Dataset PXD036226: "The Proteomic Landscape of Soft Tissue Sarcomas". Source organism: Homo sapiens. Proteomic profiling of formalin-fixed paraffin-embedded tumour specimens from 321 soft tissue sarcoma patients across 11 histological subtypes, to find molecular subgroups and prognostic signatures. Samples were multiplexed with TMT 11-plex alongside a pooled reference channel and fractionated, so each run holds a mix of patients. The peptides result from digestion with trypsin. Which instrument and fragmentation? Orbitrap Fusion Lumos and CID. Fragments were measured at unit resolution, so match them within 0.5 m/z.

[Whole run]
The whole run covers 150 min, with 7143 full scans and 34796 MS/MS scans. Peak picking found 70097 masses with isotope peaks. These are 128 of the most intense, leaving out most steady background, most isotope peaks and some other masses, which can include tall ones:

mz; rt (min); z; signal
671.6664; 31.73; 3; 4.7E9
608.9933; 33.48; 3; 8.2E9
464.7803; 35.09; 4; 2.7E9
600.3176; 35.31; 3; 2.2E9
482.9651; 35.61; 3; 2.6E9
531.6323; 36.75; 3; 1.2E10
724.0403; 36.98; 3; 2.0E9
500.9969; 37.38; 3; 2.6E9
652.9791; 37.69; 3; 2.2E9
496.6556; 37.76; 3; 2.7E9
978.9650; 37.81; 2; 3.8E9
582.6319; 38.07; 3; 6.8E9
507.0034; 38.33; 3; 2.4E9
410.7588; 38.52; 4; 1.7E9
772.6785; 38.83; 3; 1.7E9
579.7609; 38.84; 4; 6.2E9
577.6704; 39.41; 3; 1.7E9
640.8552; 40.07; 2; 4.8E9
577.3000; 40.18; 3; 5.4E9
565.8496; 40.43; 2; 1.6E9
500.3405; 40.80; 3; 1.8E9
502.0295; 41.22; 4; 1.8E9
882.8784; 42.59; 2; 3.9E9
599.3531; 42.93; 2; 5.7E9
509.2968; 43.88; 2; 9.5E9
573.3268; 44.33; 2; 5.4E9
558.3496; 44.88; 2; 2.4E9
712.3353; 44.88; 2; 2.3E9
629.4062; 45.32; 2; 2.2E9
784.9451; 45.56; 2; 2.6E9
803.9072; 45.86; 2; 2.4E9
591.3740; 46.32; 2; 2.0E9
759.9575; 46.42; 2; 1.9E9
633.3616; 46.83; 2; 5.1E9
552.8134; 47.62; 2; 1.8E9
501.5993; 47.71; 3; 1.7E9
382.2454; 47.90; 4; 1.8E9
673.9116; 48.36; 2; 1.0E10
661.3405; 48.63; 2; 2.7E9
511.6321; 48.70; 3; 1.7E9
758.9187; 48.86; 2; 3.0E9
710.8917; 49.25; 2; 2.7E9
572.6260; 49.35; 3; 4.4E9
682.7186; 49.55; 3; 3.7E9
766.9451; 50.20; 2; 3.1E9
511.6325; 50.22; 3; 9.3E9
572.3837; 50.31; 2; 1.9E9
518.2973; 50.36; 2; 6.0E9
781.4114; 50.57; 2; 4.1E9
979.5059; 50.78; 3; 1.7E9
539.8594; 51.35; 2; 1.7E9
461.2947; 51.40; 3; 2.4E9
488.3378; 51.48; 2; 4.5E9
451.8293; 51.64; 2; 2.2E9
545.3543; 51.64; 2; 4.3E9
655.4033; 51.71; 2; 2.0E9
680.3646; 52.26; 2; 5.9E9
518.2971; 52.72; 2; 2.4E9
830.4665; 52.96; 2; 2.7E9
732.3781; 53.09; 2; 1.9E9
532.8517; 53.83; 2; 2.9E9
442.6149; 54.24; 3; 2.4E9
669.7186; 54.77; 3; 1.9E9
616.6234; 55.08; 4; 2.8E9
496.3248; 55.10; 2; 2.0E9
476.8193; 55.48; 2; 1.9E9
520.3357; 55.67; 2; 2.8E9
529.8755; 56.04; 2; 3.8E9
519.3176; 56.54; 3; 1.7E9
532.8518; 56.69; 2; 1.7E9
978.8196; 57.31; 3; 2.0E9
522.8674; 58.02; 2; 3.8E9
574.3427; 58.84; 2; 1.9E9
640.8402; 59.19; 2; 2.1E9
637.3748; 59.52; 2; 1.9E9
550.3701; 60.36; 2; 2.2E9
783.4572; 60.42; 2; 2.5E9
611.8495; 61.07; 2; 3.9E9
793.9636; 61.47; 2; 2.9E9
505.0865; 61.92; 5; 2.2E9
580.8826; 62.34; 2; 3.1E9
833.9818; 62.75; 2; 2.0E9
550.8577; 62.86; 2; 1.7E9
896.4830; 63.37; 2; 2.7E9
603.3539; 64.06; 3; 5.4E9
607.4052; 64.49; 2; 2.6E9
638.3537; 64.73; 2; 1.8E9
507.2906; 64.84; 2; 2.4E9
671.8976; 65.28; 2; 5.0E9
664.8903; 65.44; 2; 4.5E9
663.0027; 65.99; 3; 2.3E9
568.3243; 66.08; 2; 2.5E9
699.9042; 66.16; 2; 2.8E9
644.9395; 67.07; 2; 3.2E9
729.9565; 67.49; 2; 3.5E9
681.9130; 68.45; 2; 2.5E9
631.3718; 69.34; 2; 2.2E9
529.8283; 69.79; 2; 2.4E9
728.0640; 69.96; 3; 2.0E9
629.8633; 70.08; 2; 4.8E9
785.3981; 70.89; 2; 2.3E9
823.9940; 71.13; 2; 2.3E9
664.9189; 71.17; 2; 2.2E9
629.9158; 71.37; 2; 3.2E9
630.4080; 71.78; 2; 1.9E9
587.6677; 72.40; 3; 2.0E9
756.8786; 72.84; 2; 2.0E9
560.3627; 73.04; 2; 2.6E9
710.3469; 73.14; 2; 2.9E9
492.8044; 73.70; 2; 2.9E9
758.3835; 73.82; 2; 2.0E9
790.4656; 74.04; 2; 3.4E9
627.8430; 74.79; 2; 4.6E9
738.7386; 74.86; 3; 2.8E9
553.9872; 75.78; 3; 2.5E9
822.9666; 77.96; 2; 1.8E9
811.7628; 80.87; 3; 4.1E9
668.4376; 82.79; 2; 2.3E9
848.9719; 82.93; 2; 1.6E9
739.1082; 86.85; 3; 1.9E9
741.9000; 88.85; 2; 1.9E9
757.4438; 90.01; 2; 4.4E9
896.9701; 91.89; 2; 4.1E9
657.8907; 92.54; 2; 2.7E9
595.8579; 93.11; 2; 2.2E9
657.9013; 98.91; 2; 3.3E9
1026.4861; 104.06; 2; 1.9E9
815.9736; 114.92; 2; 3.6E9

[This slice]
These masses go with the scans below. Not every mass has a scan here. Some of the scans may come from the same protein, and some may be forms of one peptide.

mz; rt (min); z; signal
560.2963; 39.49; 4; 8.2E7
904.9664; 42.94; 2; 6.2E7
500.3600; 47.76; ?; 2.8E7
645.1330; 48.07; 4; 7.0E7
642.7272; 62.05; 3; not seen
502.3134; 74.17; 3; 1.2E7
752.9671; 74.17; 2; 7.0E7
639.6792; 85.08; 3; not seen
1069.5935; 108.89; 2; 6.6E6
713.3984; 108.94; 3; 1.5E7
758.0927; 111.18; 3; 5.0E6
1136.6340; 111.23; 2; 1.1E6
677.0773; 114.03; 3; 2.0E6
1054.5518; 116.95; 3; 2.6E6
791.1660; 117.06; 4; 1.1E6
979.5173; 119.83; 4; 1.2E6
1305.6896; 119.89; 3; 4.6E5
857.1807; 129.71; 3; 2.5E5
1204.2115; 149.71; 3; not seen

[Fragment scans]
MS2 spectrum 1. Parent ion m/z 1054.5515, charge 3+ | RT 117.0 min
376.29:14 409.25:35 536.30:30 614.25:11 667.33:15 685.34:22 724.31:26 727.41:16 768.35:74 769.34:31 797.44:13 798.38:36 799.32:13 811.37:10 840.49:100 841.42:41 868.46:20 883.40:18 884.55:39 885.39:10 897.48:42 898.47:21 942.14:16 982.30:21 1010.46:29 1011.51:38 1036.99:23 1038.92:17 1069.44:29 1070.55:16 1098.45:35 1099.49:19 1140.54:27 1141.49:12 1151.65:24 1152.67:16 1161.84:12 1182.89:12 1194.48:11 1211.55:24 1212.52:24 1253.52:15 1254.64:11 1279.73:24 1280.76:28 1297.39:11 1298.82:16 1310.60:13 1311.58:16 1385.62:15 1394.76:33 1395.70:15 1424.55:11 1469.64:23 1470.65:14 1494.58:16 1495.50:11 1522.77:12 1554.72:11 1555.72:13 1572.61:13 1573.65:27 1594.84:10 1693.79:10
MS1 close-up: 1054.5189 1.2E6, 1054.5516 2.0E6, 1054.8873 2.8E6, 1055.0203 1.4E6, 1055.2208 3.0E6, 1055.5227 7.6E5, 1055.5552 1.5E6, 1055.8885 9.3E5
Assignment: (tmt)-LPDTALPTLQN(deam)GAAVTDLAWDPFDPHR
Confidence: 0.95
Protein: Isoform 3 of Coronin-7 (CORO7, P57737-3) (or a close relative)
Fragment assignments: 409.25 = y3 | 727.41 = b5 | 768.35 = y6 | 769.34 = y6 M+1 | 797.44 = b14^2 | 811.37 = y14-18^2 | 840.49 = b6 | 841.42 = b6 M+1 | 883.40 = y7 | 884.55 = y16^2 | 897.48 = b16^2 | 942.14 = y17^2 | 1011.51 = b18^2 | 1069.44 = y8 | 1070.55 = y8 M+1 | 1140.54 = y9 | 1141.49 = y9 M+1 | 1151.65 = b9 | 1152.67 = b9 M+1 | 1161.84 = y21^2 | 1253.52 = y10 or y23^2 | 1279.73 = b10 | 1394.76 = b11 | 1395.70 = b11 M+1 | 1469.64 = y12 | 1470.65 = y12 M+1 | 1494.58 = b26^2 | 1522.77 = b13 | 1693.79 = y15-17

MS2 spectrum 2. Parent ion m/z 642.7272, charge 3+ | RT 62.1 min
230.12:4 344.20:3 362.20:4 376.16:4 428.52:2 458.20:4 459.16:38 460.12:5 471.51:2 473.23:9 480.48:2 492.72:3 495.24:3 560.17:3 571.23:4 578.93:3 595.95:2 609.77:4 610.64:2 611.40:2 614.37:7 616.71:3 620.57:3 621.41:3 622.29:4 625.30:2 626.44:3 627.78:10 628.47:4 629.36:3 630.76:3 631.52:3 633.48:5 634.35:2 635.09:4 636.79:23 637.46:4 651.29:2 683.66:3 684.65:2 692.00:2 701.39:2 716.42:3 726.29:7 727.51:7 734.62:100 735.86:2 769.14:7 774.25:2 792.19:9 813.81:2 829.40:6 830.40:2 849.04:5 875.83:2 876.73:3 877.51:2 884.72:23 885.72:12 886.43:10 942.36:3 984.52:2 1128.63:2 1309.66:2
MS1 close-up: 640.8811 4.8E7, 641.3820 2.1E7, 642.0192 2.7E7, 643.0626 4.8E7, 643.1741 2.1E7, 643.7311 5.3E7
Assignment: (tmt)-NN(deam)TVGLIQLNRPK(tmt)
Confidence: 0.98
Protein: Enoyl-CoA hydratase, mitochondrial (ECHS1, P30084)
Fragment assignments: 344.20 = b1 | 376.16 = y1 | 459.16 = b2 | 460.12 = b2 M+1 | 473.23 = y2 | 492.72 = y6^2 | 560.17 = b3 | 611.40 = y3-18 | 636.79 = precursor-18^3 | 716.42 = b5 | 727.51 = b11^2 | 734.62 = y11^2 | 792.19 = y12^2 | 829.40 = b6 | 830.40 = b6 M+1 | 942.36 = b7 | 984.52 = y6

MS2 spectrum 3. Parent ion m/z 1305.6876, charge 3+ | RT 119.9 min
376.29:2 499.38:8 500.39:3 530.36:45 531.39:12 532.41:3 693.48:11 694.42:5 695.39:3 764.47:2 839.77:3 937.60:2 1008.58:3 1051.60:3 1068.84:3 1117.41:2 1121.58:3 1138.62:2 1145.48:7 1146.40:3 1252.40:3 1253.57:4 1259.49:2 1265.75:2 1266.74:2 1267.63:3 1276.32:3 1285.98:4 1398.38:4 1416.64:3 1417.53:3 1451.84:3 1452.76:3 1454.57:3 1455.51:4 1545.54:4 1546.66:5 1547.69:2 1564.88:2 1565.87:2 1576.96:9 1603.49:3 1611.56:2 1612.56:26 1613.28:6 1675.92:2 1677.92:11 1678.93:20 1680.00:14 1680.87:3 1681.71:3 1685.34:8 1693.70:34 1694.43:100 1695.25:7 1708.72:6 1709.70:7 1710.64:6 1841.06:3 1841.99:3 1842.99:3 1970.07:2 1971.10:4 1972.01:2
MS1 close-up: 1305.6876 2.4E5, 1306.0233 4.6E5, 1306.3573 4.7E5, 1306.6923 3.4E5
Assignment: (tmt)-GLVPVLENSQGQLIYESAITC(cam)EYLDEAYPGK(tmt)
Confidence: 0.99
Protein: Glutathione S-transferase omega-1 (GSTO1, P78417)
Fragment assignments: 376.29 = y1 | 499.38 = b3 | 500.39 = b3 M+1 | 530.36 = y3 | 531.39 = y3 M+1 | 693.48 = y4 | 694.42 = y4 M+1 | 764.47 = y5 | 937.60 = b7 | 1008.58 = y7 | 1051.60 = b8 | 1138.62 = b9 | 1267.63 = y9-17 | 1451.84 = b12 | 1454.57 = b24^2 | 1564.88 = b13 | 1565.87 = b13 M+1 | 1677.92 = b14 | 1693.70 = b28^2 | 1841.06 = b15 | 1970.07 = b16

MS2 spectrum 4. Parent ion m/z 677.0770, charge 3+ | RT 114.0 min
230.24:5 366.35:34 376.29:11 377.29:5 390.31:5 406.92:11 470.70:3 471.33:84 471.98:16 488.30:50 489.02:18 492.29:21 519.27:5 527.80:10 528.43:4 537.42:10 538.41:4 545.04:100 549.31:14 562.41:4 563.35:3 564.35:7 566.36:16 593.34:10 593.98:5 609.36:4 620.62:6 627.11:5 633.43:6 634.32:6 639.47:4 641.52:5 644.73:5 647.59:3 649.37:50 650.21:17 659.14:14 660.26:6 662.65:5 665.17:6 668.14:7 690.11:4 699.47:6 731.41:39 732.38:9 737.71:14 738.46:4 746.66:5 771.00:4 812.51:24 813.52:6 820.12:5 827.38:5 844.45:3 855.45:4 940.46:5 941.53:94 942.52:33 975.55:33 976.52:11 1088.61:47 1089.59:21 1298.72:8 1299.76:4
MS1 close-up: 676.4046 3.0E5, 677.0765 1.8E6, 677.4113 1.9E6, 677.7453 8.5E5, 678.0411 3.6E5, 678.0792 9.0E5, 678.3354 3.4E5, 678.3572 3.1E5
Assignment: (tmt)-LDQLIYIPLPDE(me)K(tmt)
Confidence: 0.80
Lower-ranked matches: (tmt)-LDQLIYIPLPD(me)EK(tmt) - 0.05
Protein: Transitional endoplasmic reticulum ATPase (VCP, P55072)
Fragment assignments, assuming the first: 366.35 = y4^2 | 376.29 = y1 | 406.92 = b5^2 | 471.33 = y6^2 | 488.30 = b6^2 | 527.80 = y7^2 | 545.04 = b7^2 | 593.34 = b8^2 | 609.36 = y8^2 | 634.32 = y3 | 699.47 = b4 | 731.41 = y4 | 732.38 = y4 M+1 | 812.51 = b5 | 813.52 = b5 M+1 | 844.45 = y5 | 941.53 = y6 | 942.52 = y6 M+1 | 975.55 = b6 | 976.52 = b6 M+1 | 1088.61 = b7 | 1089.59 = b7 M+1 | 1298.72 = b9 | 1299.76 = b9 M+1

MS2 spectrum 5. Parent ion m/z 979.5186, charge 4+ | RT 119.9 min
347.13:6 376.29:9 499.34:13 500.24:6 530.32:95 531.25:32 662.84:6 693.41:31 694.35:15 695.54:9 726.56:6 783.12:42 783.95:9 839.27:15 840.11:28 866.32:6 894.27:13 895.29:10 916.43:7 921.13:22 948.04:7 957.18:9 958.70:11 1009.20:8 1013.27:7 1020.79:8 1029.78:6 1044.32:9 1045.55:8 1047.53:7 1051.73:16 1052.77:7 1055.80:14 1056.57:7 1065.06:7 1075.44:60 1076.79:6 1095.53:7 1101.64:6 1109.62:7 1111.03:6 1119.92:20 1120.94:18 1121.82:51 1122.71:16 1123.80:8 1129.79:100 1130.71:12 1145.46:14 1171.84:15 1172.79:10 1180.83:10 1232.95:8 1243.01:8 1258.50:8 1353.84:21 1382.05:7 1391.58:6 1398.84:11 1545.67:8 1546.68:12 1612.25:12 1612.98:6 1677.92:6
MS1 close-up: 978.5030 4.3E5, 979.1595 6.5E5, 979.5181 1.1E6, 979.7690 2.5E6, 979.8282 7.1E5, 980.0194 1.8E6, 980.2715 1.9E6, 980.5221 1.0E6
The same neutral mass as scan 3, in a different charge state and at about the same time. The peaks in common include scan 3's b3, b8, b14, y1, y3 and y4.
Assignment: (tmt)-GLVPVLENSQGQLIYESAITC(cam)EYLDEAYPGK(tmt)
Confidence: 0.90
Protein: Glutathione S-transferase omega-1 (GSTO1, P78417)
Fragment assignments: 347.13 = y4^2 | 376.29 = y1 | 499.34 = b3 | 530.32 = y3 | 531.25 = y3 M+1 | 693.41 = y4 | 694.35 = y4 M+1 | 783.12 = b13^2 | 921.13 = b15^2 | 1051.73 = b8 | 1052.77 = b8 M+1 | 1055.80 = b18-18^2 | 1065.06 = b18^2 | 1119.92 = y17^2 | 1171.84 = b20^2 | 1232.95 = y19^2 | 1612.25 = b27^2 | 1677.92 = b14

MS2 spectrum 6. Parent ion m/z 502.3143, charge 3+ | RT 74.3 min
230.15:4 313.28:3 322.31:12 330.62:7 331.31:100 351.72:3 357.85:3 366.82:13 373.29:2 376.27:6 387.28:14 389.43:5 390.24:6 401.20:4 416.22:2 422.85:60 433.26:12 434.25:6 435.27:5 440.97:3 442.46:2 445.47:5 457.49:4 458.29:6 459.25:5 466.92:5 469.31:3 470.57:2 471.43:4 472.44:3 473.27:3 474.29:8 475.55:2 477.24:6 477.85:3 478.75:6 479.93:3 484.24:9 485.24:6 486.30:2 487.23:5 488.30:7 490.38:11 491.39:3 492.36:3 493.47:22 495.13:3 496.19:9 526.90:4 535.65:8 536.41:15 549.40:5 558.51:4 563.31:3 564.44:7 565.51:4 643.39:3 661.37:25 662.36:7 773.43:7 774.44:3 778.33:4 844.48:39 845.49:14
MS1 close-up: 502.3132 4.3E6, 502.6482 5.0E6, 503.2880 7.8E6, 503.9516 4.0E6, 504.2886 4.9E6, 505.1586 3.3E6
Assignment: (tmt)-TESLLGLWK(tmt)
Confidence: 0.90
Protein: Mitochondrial glycine transporter (SLC25A38, Q96DW6)
Fragment assignments: 366.82 = y4^2 | 376.27 = y1 | 387.28 = b5^2 | 422.85 = y5^2 | 773.43 = b5 | 774.44 = b5 M+1

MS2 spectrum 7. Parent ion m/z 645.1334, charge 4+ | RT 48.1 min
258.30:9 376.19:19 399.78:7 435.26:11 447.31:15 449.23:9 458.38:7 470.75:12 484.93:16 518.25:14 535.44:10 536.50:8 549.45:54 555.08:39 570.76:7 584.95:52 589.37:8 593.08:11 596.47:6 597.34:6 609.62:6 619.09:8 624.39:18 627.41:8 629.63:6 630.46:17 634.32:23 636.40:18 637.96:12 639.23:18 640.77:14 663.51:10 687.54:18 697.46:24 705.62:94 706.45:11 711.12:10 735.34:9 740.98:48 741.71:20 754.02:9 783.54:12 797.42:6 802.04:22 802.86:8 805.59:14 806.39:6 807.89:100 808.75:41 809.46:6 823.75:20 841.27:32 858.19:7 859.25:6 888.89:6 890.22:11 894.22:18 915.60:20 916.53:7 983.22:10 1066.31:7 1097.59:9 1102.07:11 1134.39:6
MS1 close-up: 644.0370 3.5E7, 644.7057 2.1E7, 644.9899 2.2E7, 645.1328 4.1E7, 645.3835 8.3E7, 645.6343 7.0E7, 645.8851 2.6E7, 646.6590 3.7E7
Assignment: (tmt)-ERVPSVAEAPQLRPAGTAAAK(tmt)
Confidence: 0.99
Protein: KN motif and ankyrin repeat domain-containing protein 2 (KANK2, Q63ZY3)
Fragment assignments: 258.30 = b2^2 | 376.19 = y1 | 399.78 = b5^2 | 447.31 = y2 | 449.23 = b6^2 | 458.38 = y8^2 | 470.75 = y12^3 | 484.93 = b7^2 | 518.25 = y3 | 549.45 = b8^2 | 555.08 = b13^3 | 584.95 = b9^2 | 589.37 = y4 | 593.08 = y10^2 | 596.47 = b3-18 | 640.77 = precursor-18^4 | 687.54 = b18^3 | 697.46 = b11^2 | 705.62 = y12^2 | 740.98 = y13^2 | 754.02 = b12^2 | 805.59 = y14^2 | 841.27 = y15^2 | 915.60 = y8 | 916.53 = y8 M+1 | 1066.31 = b19^2 | 1097.59 = b8

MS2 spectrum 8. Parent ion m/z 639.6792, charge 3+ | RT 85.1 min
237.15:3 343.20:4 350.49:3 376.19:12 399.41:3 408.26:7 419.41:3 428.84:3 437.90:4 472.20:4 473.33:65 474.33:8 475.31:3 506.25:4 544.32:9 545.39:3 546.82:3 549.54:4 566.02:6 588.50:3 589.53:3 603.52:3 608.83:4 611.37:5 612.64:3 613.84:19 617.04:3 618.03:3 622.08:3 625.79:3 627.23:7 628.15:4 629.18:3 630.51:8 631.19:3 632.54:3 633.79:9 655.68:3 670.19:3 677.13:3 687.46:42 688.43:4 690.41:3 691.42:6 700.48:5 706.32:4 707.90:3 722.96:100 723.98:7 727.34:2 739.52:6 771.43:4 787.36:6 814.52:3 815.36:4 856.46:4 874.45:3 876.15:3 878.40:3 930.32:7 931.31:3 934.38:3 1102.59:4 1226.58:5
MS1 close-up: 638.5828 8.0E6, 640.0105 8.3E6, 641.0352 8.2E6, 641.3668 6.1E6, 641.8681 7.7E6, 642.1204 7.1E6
Assignment: (tmt)-IPFTVSLDN(deam)GHSFPR
Confidence: 0.90
Protein: Sushi domain-containing protein 2 (SUSD2, Q9UGT4)
Fragment assignments: 343.20 = b1 | 408.26 = y7^2 | 506.25 = y4 | 633.79 = precursor-18^3 | 706.32 = b11^2 | 787.36 = b5 | 815.36 = y7 | 856.46 = b6-18 | 874.45 = b6 | 930.32 = y8 | 931.31 = y8 M+1 | 1102.59 = b8

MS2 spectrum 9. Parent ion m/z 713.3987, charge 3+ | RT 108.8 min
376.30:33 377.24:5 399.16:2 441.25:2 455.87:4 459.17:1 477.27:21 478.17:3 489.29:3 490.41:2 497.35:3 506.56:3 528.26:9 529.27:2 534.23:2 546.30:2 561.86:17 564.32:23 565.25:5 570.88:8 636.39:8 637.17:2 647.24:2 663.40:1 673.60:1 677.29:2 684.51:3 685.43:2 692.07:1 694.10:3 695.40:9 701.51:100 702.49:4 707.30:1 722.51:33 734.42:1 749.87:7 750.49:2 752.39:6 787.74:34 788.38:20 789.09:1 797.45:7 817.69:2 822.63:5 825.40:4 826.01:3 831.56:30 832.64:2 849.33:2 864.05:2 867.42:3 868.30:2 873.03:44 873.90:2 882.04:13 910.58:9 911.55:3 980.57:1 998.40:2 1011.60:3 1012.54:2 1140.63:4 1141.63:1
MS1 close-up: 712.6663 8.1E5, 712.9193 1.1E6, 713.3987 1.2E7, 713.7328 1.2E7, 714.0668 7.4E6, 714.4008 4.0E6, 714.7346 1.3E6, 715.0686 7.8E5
Assignment: (tmt)-VINQILTEMDGMSTK(tmt)
Confidence: 0.99
Protein: Transitional endoplasmic reticulum ATPase (VCP, P55072)
Fragment assignments: 376.30 = y1 | 377.24 = y1 M+1 | 477.27 = y2 | 478.17 = y2 M+1 | 497.35 = b7-18^2 | 528.26 = a3 | 546.30 = y3-18 | 561.86 = b8-18^2 | 564.32 = y3 | 565.25 = y3 M+1 | 570.88 = b8^2 | 636.39 = b9^2 | 684.51 = b4 | 694.10 = b10^2 | 695.40 = y4 | 722.51 = b11^2 | 752.39 = y5 | 787.74 = b12^2 | 797.45 = b5 | 831.56 = b13^2 | 867.42 = y6 | 868.30 = y6 M+1 | 873.03 = b14-18^2 | 882.04 = b14^2 | 910.58 = b6 | 911.55 = b6 M+1 | 998.40 = y7 | 1011.60 = b7 | 1012.54 = b7 M+1 | 1140.63 = b8 | 1141.63 = b8 M+1

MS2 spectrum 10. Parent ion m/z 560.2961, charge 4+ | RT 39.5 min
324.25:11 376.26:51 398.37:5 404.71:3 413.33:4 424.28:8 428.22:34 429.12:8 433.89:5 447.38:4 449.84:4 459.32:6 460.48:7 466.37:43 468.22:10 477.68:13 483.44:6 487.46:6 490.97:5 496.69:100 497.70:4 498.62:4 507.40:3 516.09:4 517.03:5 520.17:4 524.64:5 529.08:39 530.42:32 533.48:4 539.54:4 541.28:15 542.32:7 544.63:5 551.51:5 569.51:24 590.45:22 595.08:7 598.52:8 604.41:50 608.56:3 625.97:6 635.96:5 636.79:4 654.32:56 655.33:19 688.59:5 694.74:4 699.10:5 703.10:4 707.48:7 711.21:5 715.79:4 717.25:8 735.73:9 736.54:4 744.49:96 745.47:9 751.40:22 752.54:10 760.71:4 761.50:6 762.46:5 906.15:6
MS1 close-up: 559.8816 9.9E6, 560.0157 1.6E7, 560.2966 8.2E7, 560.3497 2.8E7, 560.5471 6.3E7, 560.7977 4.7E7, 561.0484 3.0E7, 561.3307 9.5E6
Assignment: (tmt)-YPVVHPHPNC(cam)GPPEPGVR
Confidence: 0.99
Protein: Hyaluronan and proteoglycan link protein 3 (HAPLN3, Q96S86)
Fragment assignments: 376.26 = y7^2 | 428.22 = y4 | 429.12 = y4 M+1 | 477.68 = b10^3 | 496.69 = b11^3 | 529.08 = b12^3 | 530.42 = b7^2 | 590.45 = y11^2 | 604.41 = b14^3 | 654.32 = y6 | 655.33 = y6 M+1 | 735.73 = b11-18^2 or b11-17^2 | 744.49 = b11^2 | 751.40 = y7 | 752.54 = y7 M+1

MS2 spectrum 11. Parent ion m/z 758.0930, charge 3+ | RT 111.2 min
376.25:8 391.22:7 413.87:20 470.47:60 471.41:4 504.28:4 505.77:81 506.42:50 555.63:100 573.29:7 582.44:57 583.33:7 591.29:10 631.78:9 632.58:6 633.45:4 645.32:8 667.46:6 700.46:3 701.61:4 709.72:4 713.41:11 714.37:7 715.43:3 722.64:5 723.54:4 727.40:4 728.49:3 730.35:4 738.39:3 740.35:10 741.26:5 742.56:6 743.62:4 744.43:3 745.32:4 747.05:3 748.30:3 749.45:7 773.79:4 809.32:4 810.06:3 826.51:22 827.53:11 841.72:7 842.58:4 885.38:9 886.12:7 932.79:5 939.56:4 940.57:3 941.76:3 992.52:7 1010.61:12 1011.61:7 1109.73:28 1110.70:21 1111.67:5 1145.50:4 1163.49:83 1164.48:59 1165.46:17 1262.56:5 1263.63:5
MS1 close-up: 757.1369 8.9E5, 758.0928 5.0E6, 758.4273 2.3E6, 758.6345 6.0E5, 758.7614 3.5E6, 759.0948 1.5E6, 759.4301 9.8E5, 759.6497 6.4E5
Assignment: (tmt)-EIAGLLLAVPSC(cam)DISLTDR
Confidence: 0.90
Protein: KN motif and ankyrin repeat domain-containing protein 2 (KANK2, Q63ZY3)
Fragment assignments: 391.22 = y3 | 413.87 = b6^2 | 470.47 = b7^2 | 504.28 = y4 | 505.77 = b8^2 | 555.63 = b9^2 | 582.44 = y10^2 | 591.29 = y5 | 631.78 = y11^2 | 667.46 = y12^2 | 713.41 = b5 | 727.40 = b12^2 | 826.51 = b6 | 827.53 = b6 M+1 | 885.38 = b15^2 | 939.56 = b7 | 1010.61 = b8 | 1011.61 = b8 M+1 | 1109.73 = b9 | 1110.70 = b9 M+1 | 1145.50 = y10-18 | 1163.49 = y10 | 1164.48 = y10 M+1 | 1262.56 = y11 | 1263.63 = y11 M+1

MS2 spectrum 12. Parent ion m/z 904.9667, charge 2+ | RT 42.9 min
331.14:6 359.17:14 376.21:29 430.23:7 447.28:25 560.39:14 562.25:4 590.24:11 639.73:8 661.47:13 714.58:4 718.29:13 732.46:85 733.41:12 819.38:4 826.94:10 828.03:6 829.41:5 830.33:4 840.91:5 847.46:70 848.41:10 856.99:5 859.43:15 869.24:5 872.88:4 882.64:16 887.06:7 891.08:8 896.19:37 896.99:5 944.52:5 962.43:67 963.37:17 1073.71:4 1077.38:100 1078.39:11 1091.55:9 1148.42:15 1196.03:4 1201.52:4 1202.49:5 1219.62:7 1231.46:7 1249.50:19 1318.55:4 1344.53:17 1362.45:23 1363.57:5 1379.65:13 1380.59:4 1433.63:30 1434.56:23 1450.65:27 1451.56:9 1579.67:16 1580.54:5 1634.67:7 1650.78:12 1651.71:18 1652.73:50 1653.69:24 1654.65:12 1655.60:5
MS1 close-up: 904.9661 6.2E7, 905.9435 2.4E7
Assignment: (tmt)-EAC(cam)QEDDATIAK(tmt)
Confidence: 0.99
Protein: Hyaluronan and proteoglycan link protein 3 (HAPLN3, Q96S86)
Fragment assignments: 331.14 = a1 | 359.17 = b1 | 376.21 = y1 | 447.28 = y2 | 560.39 = y3 | 562.25 = a3 | 590.24 = b3 | 661.47 = y4 | 718.29 = b4 | 732.46 = y5 | 733.41 = y5 M+1 | 819.38 = a5 | 847.46 = y6 | 848.41 = y6 M+1 | 896.19 = precursor-18^2 | 944.52 = y7-18 | 962.43 = y7 | 963.37 = y7 M+1 | 1077.38 = b7 | 1078.39 = b7 M+1 | 1091.55 = y8 | 1148.42 = b8 | 1201.52 = y9-18 | 1202.49 = y9-17 | 1219.62 = y9 | 1231.46 = b9-18 | 1249.50 = b9 | 1344.53 = b10-18 | 1362.45 = b10 | 1363.57 = b10 M+1 | 1379.65 = y10 | 1380.59 = y10 M+1 | 1433.63 = b11 | 1434.56 = b11 M+1 | 1450.65 = y11 | 1451.56 = y11 M+1

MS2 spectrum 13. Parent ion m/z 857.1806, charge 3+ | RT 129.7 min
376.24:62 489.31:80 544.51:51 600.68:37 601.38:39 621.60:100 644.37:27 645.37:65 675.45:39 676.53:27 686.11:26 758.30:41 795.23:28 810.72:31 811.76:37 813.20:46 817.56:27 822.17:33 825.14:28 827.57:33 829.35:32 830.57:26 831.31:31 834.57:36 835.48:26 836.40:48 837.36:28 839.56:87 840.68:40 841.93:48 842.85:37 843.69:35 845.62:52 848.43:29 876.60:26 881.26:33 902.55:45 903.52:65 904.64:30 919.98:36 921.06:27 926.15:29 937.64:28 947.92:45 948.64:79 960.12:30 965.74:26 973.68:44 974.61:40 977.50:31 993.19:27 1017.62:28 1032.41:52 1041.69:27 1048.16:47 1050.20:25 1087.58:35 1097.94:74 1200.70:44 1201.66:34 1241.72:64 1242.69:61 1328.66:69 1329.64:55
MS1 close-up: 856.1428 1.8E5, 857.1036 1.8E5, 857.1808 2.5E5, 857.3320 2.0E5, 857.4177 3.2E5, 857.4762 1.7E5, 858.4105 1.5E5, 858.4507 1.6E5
Assignment: (tmt)-MISDLIAGGIQPLQN(deam)LSVLK(tmt)
Confidence: 0.95
Protein: Maleylacetoacetate isomerase (GSTZ1, O43708)
Fragment assignments: 376.24 = y1 | 489.31 = y2 | 600.68 = b10^2 | 675.45 = y4 | 825.14 = b14-18^2 | 834.57 = y14^2 | 902.55 = b6 | 903.52 = y6 | 904.64 = y6 M+1 | 947.92 = b16^2 or y16^2 | 1087.58 = b9 | 1097.94 = b19^2 | 1200.70 = b10 | 1201.66 = b10 M+1 | 1241.72 = y9 | 1242.69 = y9 M+1 | 1328.66 = b11 | 1329.64 = b11 M+1

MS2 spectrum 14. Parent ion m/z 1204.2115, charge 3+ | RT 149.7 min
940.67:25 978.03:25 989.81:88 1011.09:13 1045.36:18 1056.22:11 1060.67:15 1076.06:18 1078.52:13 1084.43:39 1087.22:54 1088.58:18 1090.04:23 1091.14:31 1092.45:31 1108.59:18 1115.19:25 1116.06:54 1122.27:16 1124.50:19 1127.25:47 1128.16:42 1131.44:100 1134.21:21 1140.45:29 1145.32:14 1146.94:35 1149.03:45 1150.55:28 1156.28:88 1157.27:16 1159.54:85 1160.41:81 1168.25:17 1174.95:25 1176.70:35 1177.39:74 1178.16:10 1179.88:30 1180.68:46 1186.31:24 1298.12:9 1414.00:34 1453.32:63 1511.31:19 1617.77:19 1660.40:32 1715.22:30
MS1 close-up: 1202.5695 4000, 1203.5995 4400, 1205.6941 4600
Assignment: (tmt)-SSPSSVTN(deam)SSYDGESDSQHHLSC(cam)EPVSQTNR at M+1
Confidence: 0.45
Protein: Very large A-kinase anchor protein (CRYBG3, Q68DQ2), if the peptide is right
Fragment assignments: 1056.22 = y18^2 | 1084.43 = y19^2 | 1092.45 = b19^2 | 1177.39 = y10

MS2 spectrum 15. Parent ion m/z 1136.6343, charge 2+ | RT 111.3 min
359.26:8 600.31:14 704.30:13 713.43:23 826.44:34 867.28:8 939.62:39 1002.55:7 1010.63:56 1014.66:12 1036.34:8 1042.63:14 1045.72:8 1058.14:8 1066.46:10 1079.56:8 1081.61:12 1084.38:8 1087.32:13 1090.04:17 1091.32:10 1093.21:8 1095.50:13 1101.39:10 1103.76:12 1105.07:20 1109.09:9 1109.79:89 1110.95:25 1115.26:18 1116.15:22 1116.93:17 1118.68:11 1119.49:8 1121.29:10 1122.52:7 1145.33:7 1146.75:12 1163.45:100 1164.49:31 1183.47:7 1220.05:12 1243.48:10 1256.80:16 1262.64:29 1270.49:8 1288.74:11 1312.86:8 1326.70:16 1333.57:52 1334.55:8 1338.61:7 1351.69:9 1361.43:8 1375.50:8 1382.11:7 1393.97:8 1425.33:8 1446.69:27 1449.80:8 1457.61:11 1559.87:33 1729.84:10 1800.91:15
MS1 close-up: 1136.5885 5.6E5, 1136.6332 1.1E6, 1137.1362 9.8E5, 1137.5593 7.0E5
Same neutral mass as scan 11, in a different charge state and at about the same time. The peaks in common include that scan's b5, b6, b7, b8, b9, y10 and y11.
Assignment: (tmt)-EIAGLLLAVPSC(cam)DISLTDR
Confidence: 0.99
Protein: KN motif and ankyrin repeat domain-containing protein 2 (KANK2, Q63ZY3)
Fragment assignments: 359.26 = b1 | 600.31 = b4 | 704.30 = y6 | 713.43 = b5 | 826.44 = b6 | 939.62 = b7 | 1010.63 = b8 | 1066.46 = y9 | 1109.79 = b9 | 1110.95 = b9 M+1 | 1163.45 = y10 | 1164.49 = y10 M+1 | 1262.64 = y11 | 1333.57 = y12 | 1334.55 = y12 M+1 | 1446.69 = y13 | 1559.87 = y14 | 1729.84 = y16 | 1800.91 = y17

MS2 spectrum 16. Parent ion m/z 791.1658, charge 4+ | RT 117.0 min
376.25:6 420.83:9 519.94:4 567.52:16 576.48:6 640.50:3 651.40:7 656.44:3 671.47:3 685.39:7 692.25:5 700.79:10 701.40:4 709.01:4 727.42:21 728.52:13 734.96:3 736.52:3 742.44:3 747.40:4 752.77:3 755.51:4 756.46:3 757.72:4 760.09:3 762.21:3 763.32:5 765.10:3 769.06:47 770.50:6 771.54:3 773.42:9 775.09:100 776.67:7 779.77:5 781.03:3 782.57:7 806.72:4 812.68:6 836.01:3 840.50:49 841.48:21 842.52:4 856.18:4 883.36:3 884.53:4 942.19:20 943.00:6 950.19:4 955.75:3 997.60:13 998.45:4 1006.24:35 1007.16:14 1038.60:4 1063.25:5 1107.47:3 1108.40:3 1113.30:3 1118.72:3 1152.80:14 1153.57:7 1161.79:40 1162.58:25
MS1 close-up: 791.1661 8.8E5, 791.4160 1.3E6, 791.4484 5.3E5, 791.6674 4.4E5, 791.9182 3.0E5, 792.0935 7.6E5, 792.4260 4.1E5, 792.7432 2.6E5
The same neutral mass as scan 1, at another charge and at about the same time. Shared peaks include scan 1's b5, b6, y7, y16^2, y17^2 and y21^2.
Assignment: (tmt)-LPDTALPTLQN(deam)GAAVTDLAWDPFDPHR
Confidence: 0.60
Protein: Isoform 3 of Coronin-7 (CORO7, P57737-3) (or a close relative), if the peptide is right
Fragment assignments: 420.83 = b6^2 | 656.44 = b4 | 671.47 = y5 | 727.42 = b5 | 728.52 = b5 M+1 | 775.09 = y21^3 | 840.50 = b6 | 841.48 = b6 M+1 | 883.36 = y7 | 884.53 = y16^2 | 942.19 = y17^2 | 1006.24 = y18^2 | 1038.60 = b8 | 1152.80 = y21-18^2 | 1161.79 = y21^2

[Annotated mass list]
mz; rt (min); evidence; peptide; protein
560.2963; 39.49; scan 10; (tmt)-YPVVHPHPNC(cam)GPPEPGVR; HAPLN3
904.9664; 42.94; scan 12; (tmt)-EAC(cam)QEDDATIAK(tmt); HAPLN3
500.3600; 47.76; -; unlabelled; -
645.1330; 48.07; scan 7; (tmt)-ERVPSVAEAPQLRPAGTAAAK(tmt); KANK2
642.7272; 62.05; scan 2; (tmt)-NN(deam)TVGLIQLNRPK(tmt); ECHS1
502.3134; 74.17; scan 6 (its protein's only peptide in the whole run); (tmt)-TESLLGLWK(tmt); SLC25A38 (rests on one peptide)
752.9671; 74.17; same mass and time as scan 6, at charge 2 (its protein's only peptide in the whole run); (tmt)-TESLLGLWK(tmt); SLC25A38 (rests on one peptide)
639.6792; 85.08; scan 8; (tmt)-IPFTVSLDN(deam)GHSFPR; SUSD2
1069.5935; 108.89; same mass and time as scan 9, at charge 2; (tmt)-VINQILTEMDGMSTK(tmt); VCP
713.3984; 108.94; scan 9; (tmt)-VINQILTEMDGMSTK(tmt); VCP
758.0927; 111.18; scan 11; (tmt)-EIAGLLLAVPSC(cam)DISLTDR; KANK2
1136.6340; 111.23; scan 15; (tmt)-EIAGLLLAVPSC(cam)DISLTDR; KANK2
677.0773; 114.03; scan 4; (tmt)-LDQLIYIPLPDE(me)K(tmt) (site uncertain); VCP
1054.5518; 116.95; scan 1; (tmt)-LPDTALPTLQN(deam)GAAVTDLAWDPFDPHR; CORO7 (or a close relative)
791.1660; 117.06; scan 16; (tmt)-LPDTALPTLQN(deam)GAAVTDLAWDPFDPHR (uncertain); CORO7 (or a close relative), if the peptide is right
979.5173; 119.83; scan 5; (tmt)-GLVPVLENSQGQLIYESAITC(cam)EYLDEAYPGK(tmt); GSTO1
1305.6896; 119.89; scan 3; (tmt)-GLVPVLENSQGQLIYESAITC(cam)EYLDEAYPGK(tmt); GSTO1
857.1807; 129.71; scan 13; (tmt)-MISDLIAGGIQPLQN(deam)LSVLK(tmt); GSTZ1
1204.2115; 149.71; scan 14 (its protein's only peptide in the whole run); (tmt)-SSPSSVTN(deam)SSYDGESDSQHHLSC(cam)EPVSQTNR at M+1 (only a guess); CRYBG3, if the peptide is right (rests on one peptide)

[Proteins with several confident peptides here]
- Scans 4 and 9: 2 peptides of Transitional endoplasmic reticulum ATPase (VCP, P55072). These scans cover residues 600-614 and 639-651 of its 806 residues.
- Scans 7, 11 and 15: 2 peptides of KN motif and ankyrin repeat domain-containing protein 2 (KANK2, Q63ZY3). These scans cover residues 536-556 and 786-804 of its 851 residues.
- Scans 10 and 12: 2 peptides of Hyaluronan and proteoglycan link protein 3 (HAPLN3, Q96S86). These scans cover residues 284-295 and 323-340 of its 360 residues.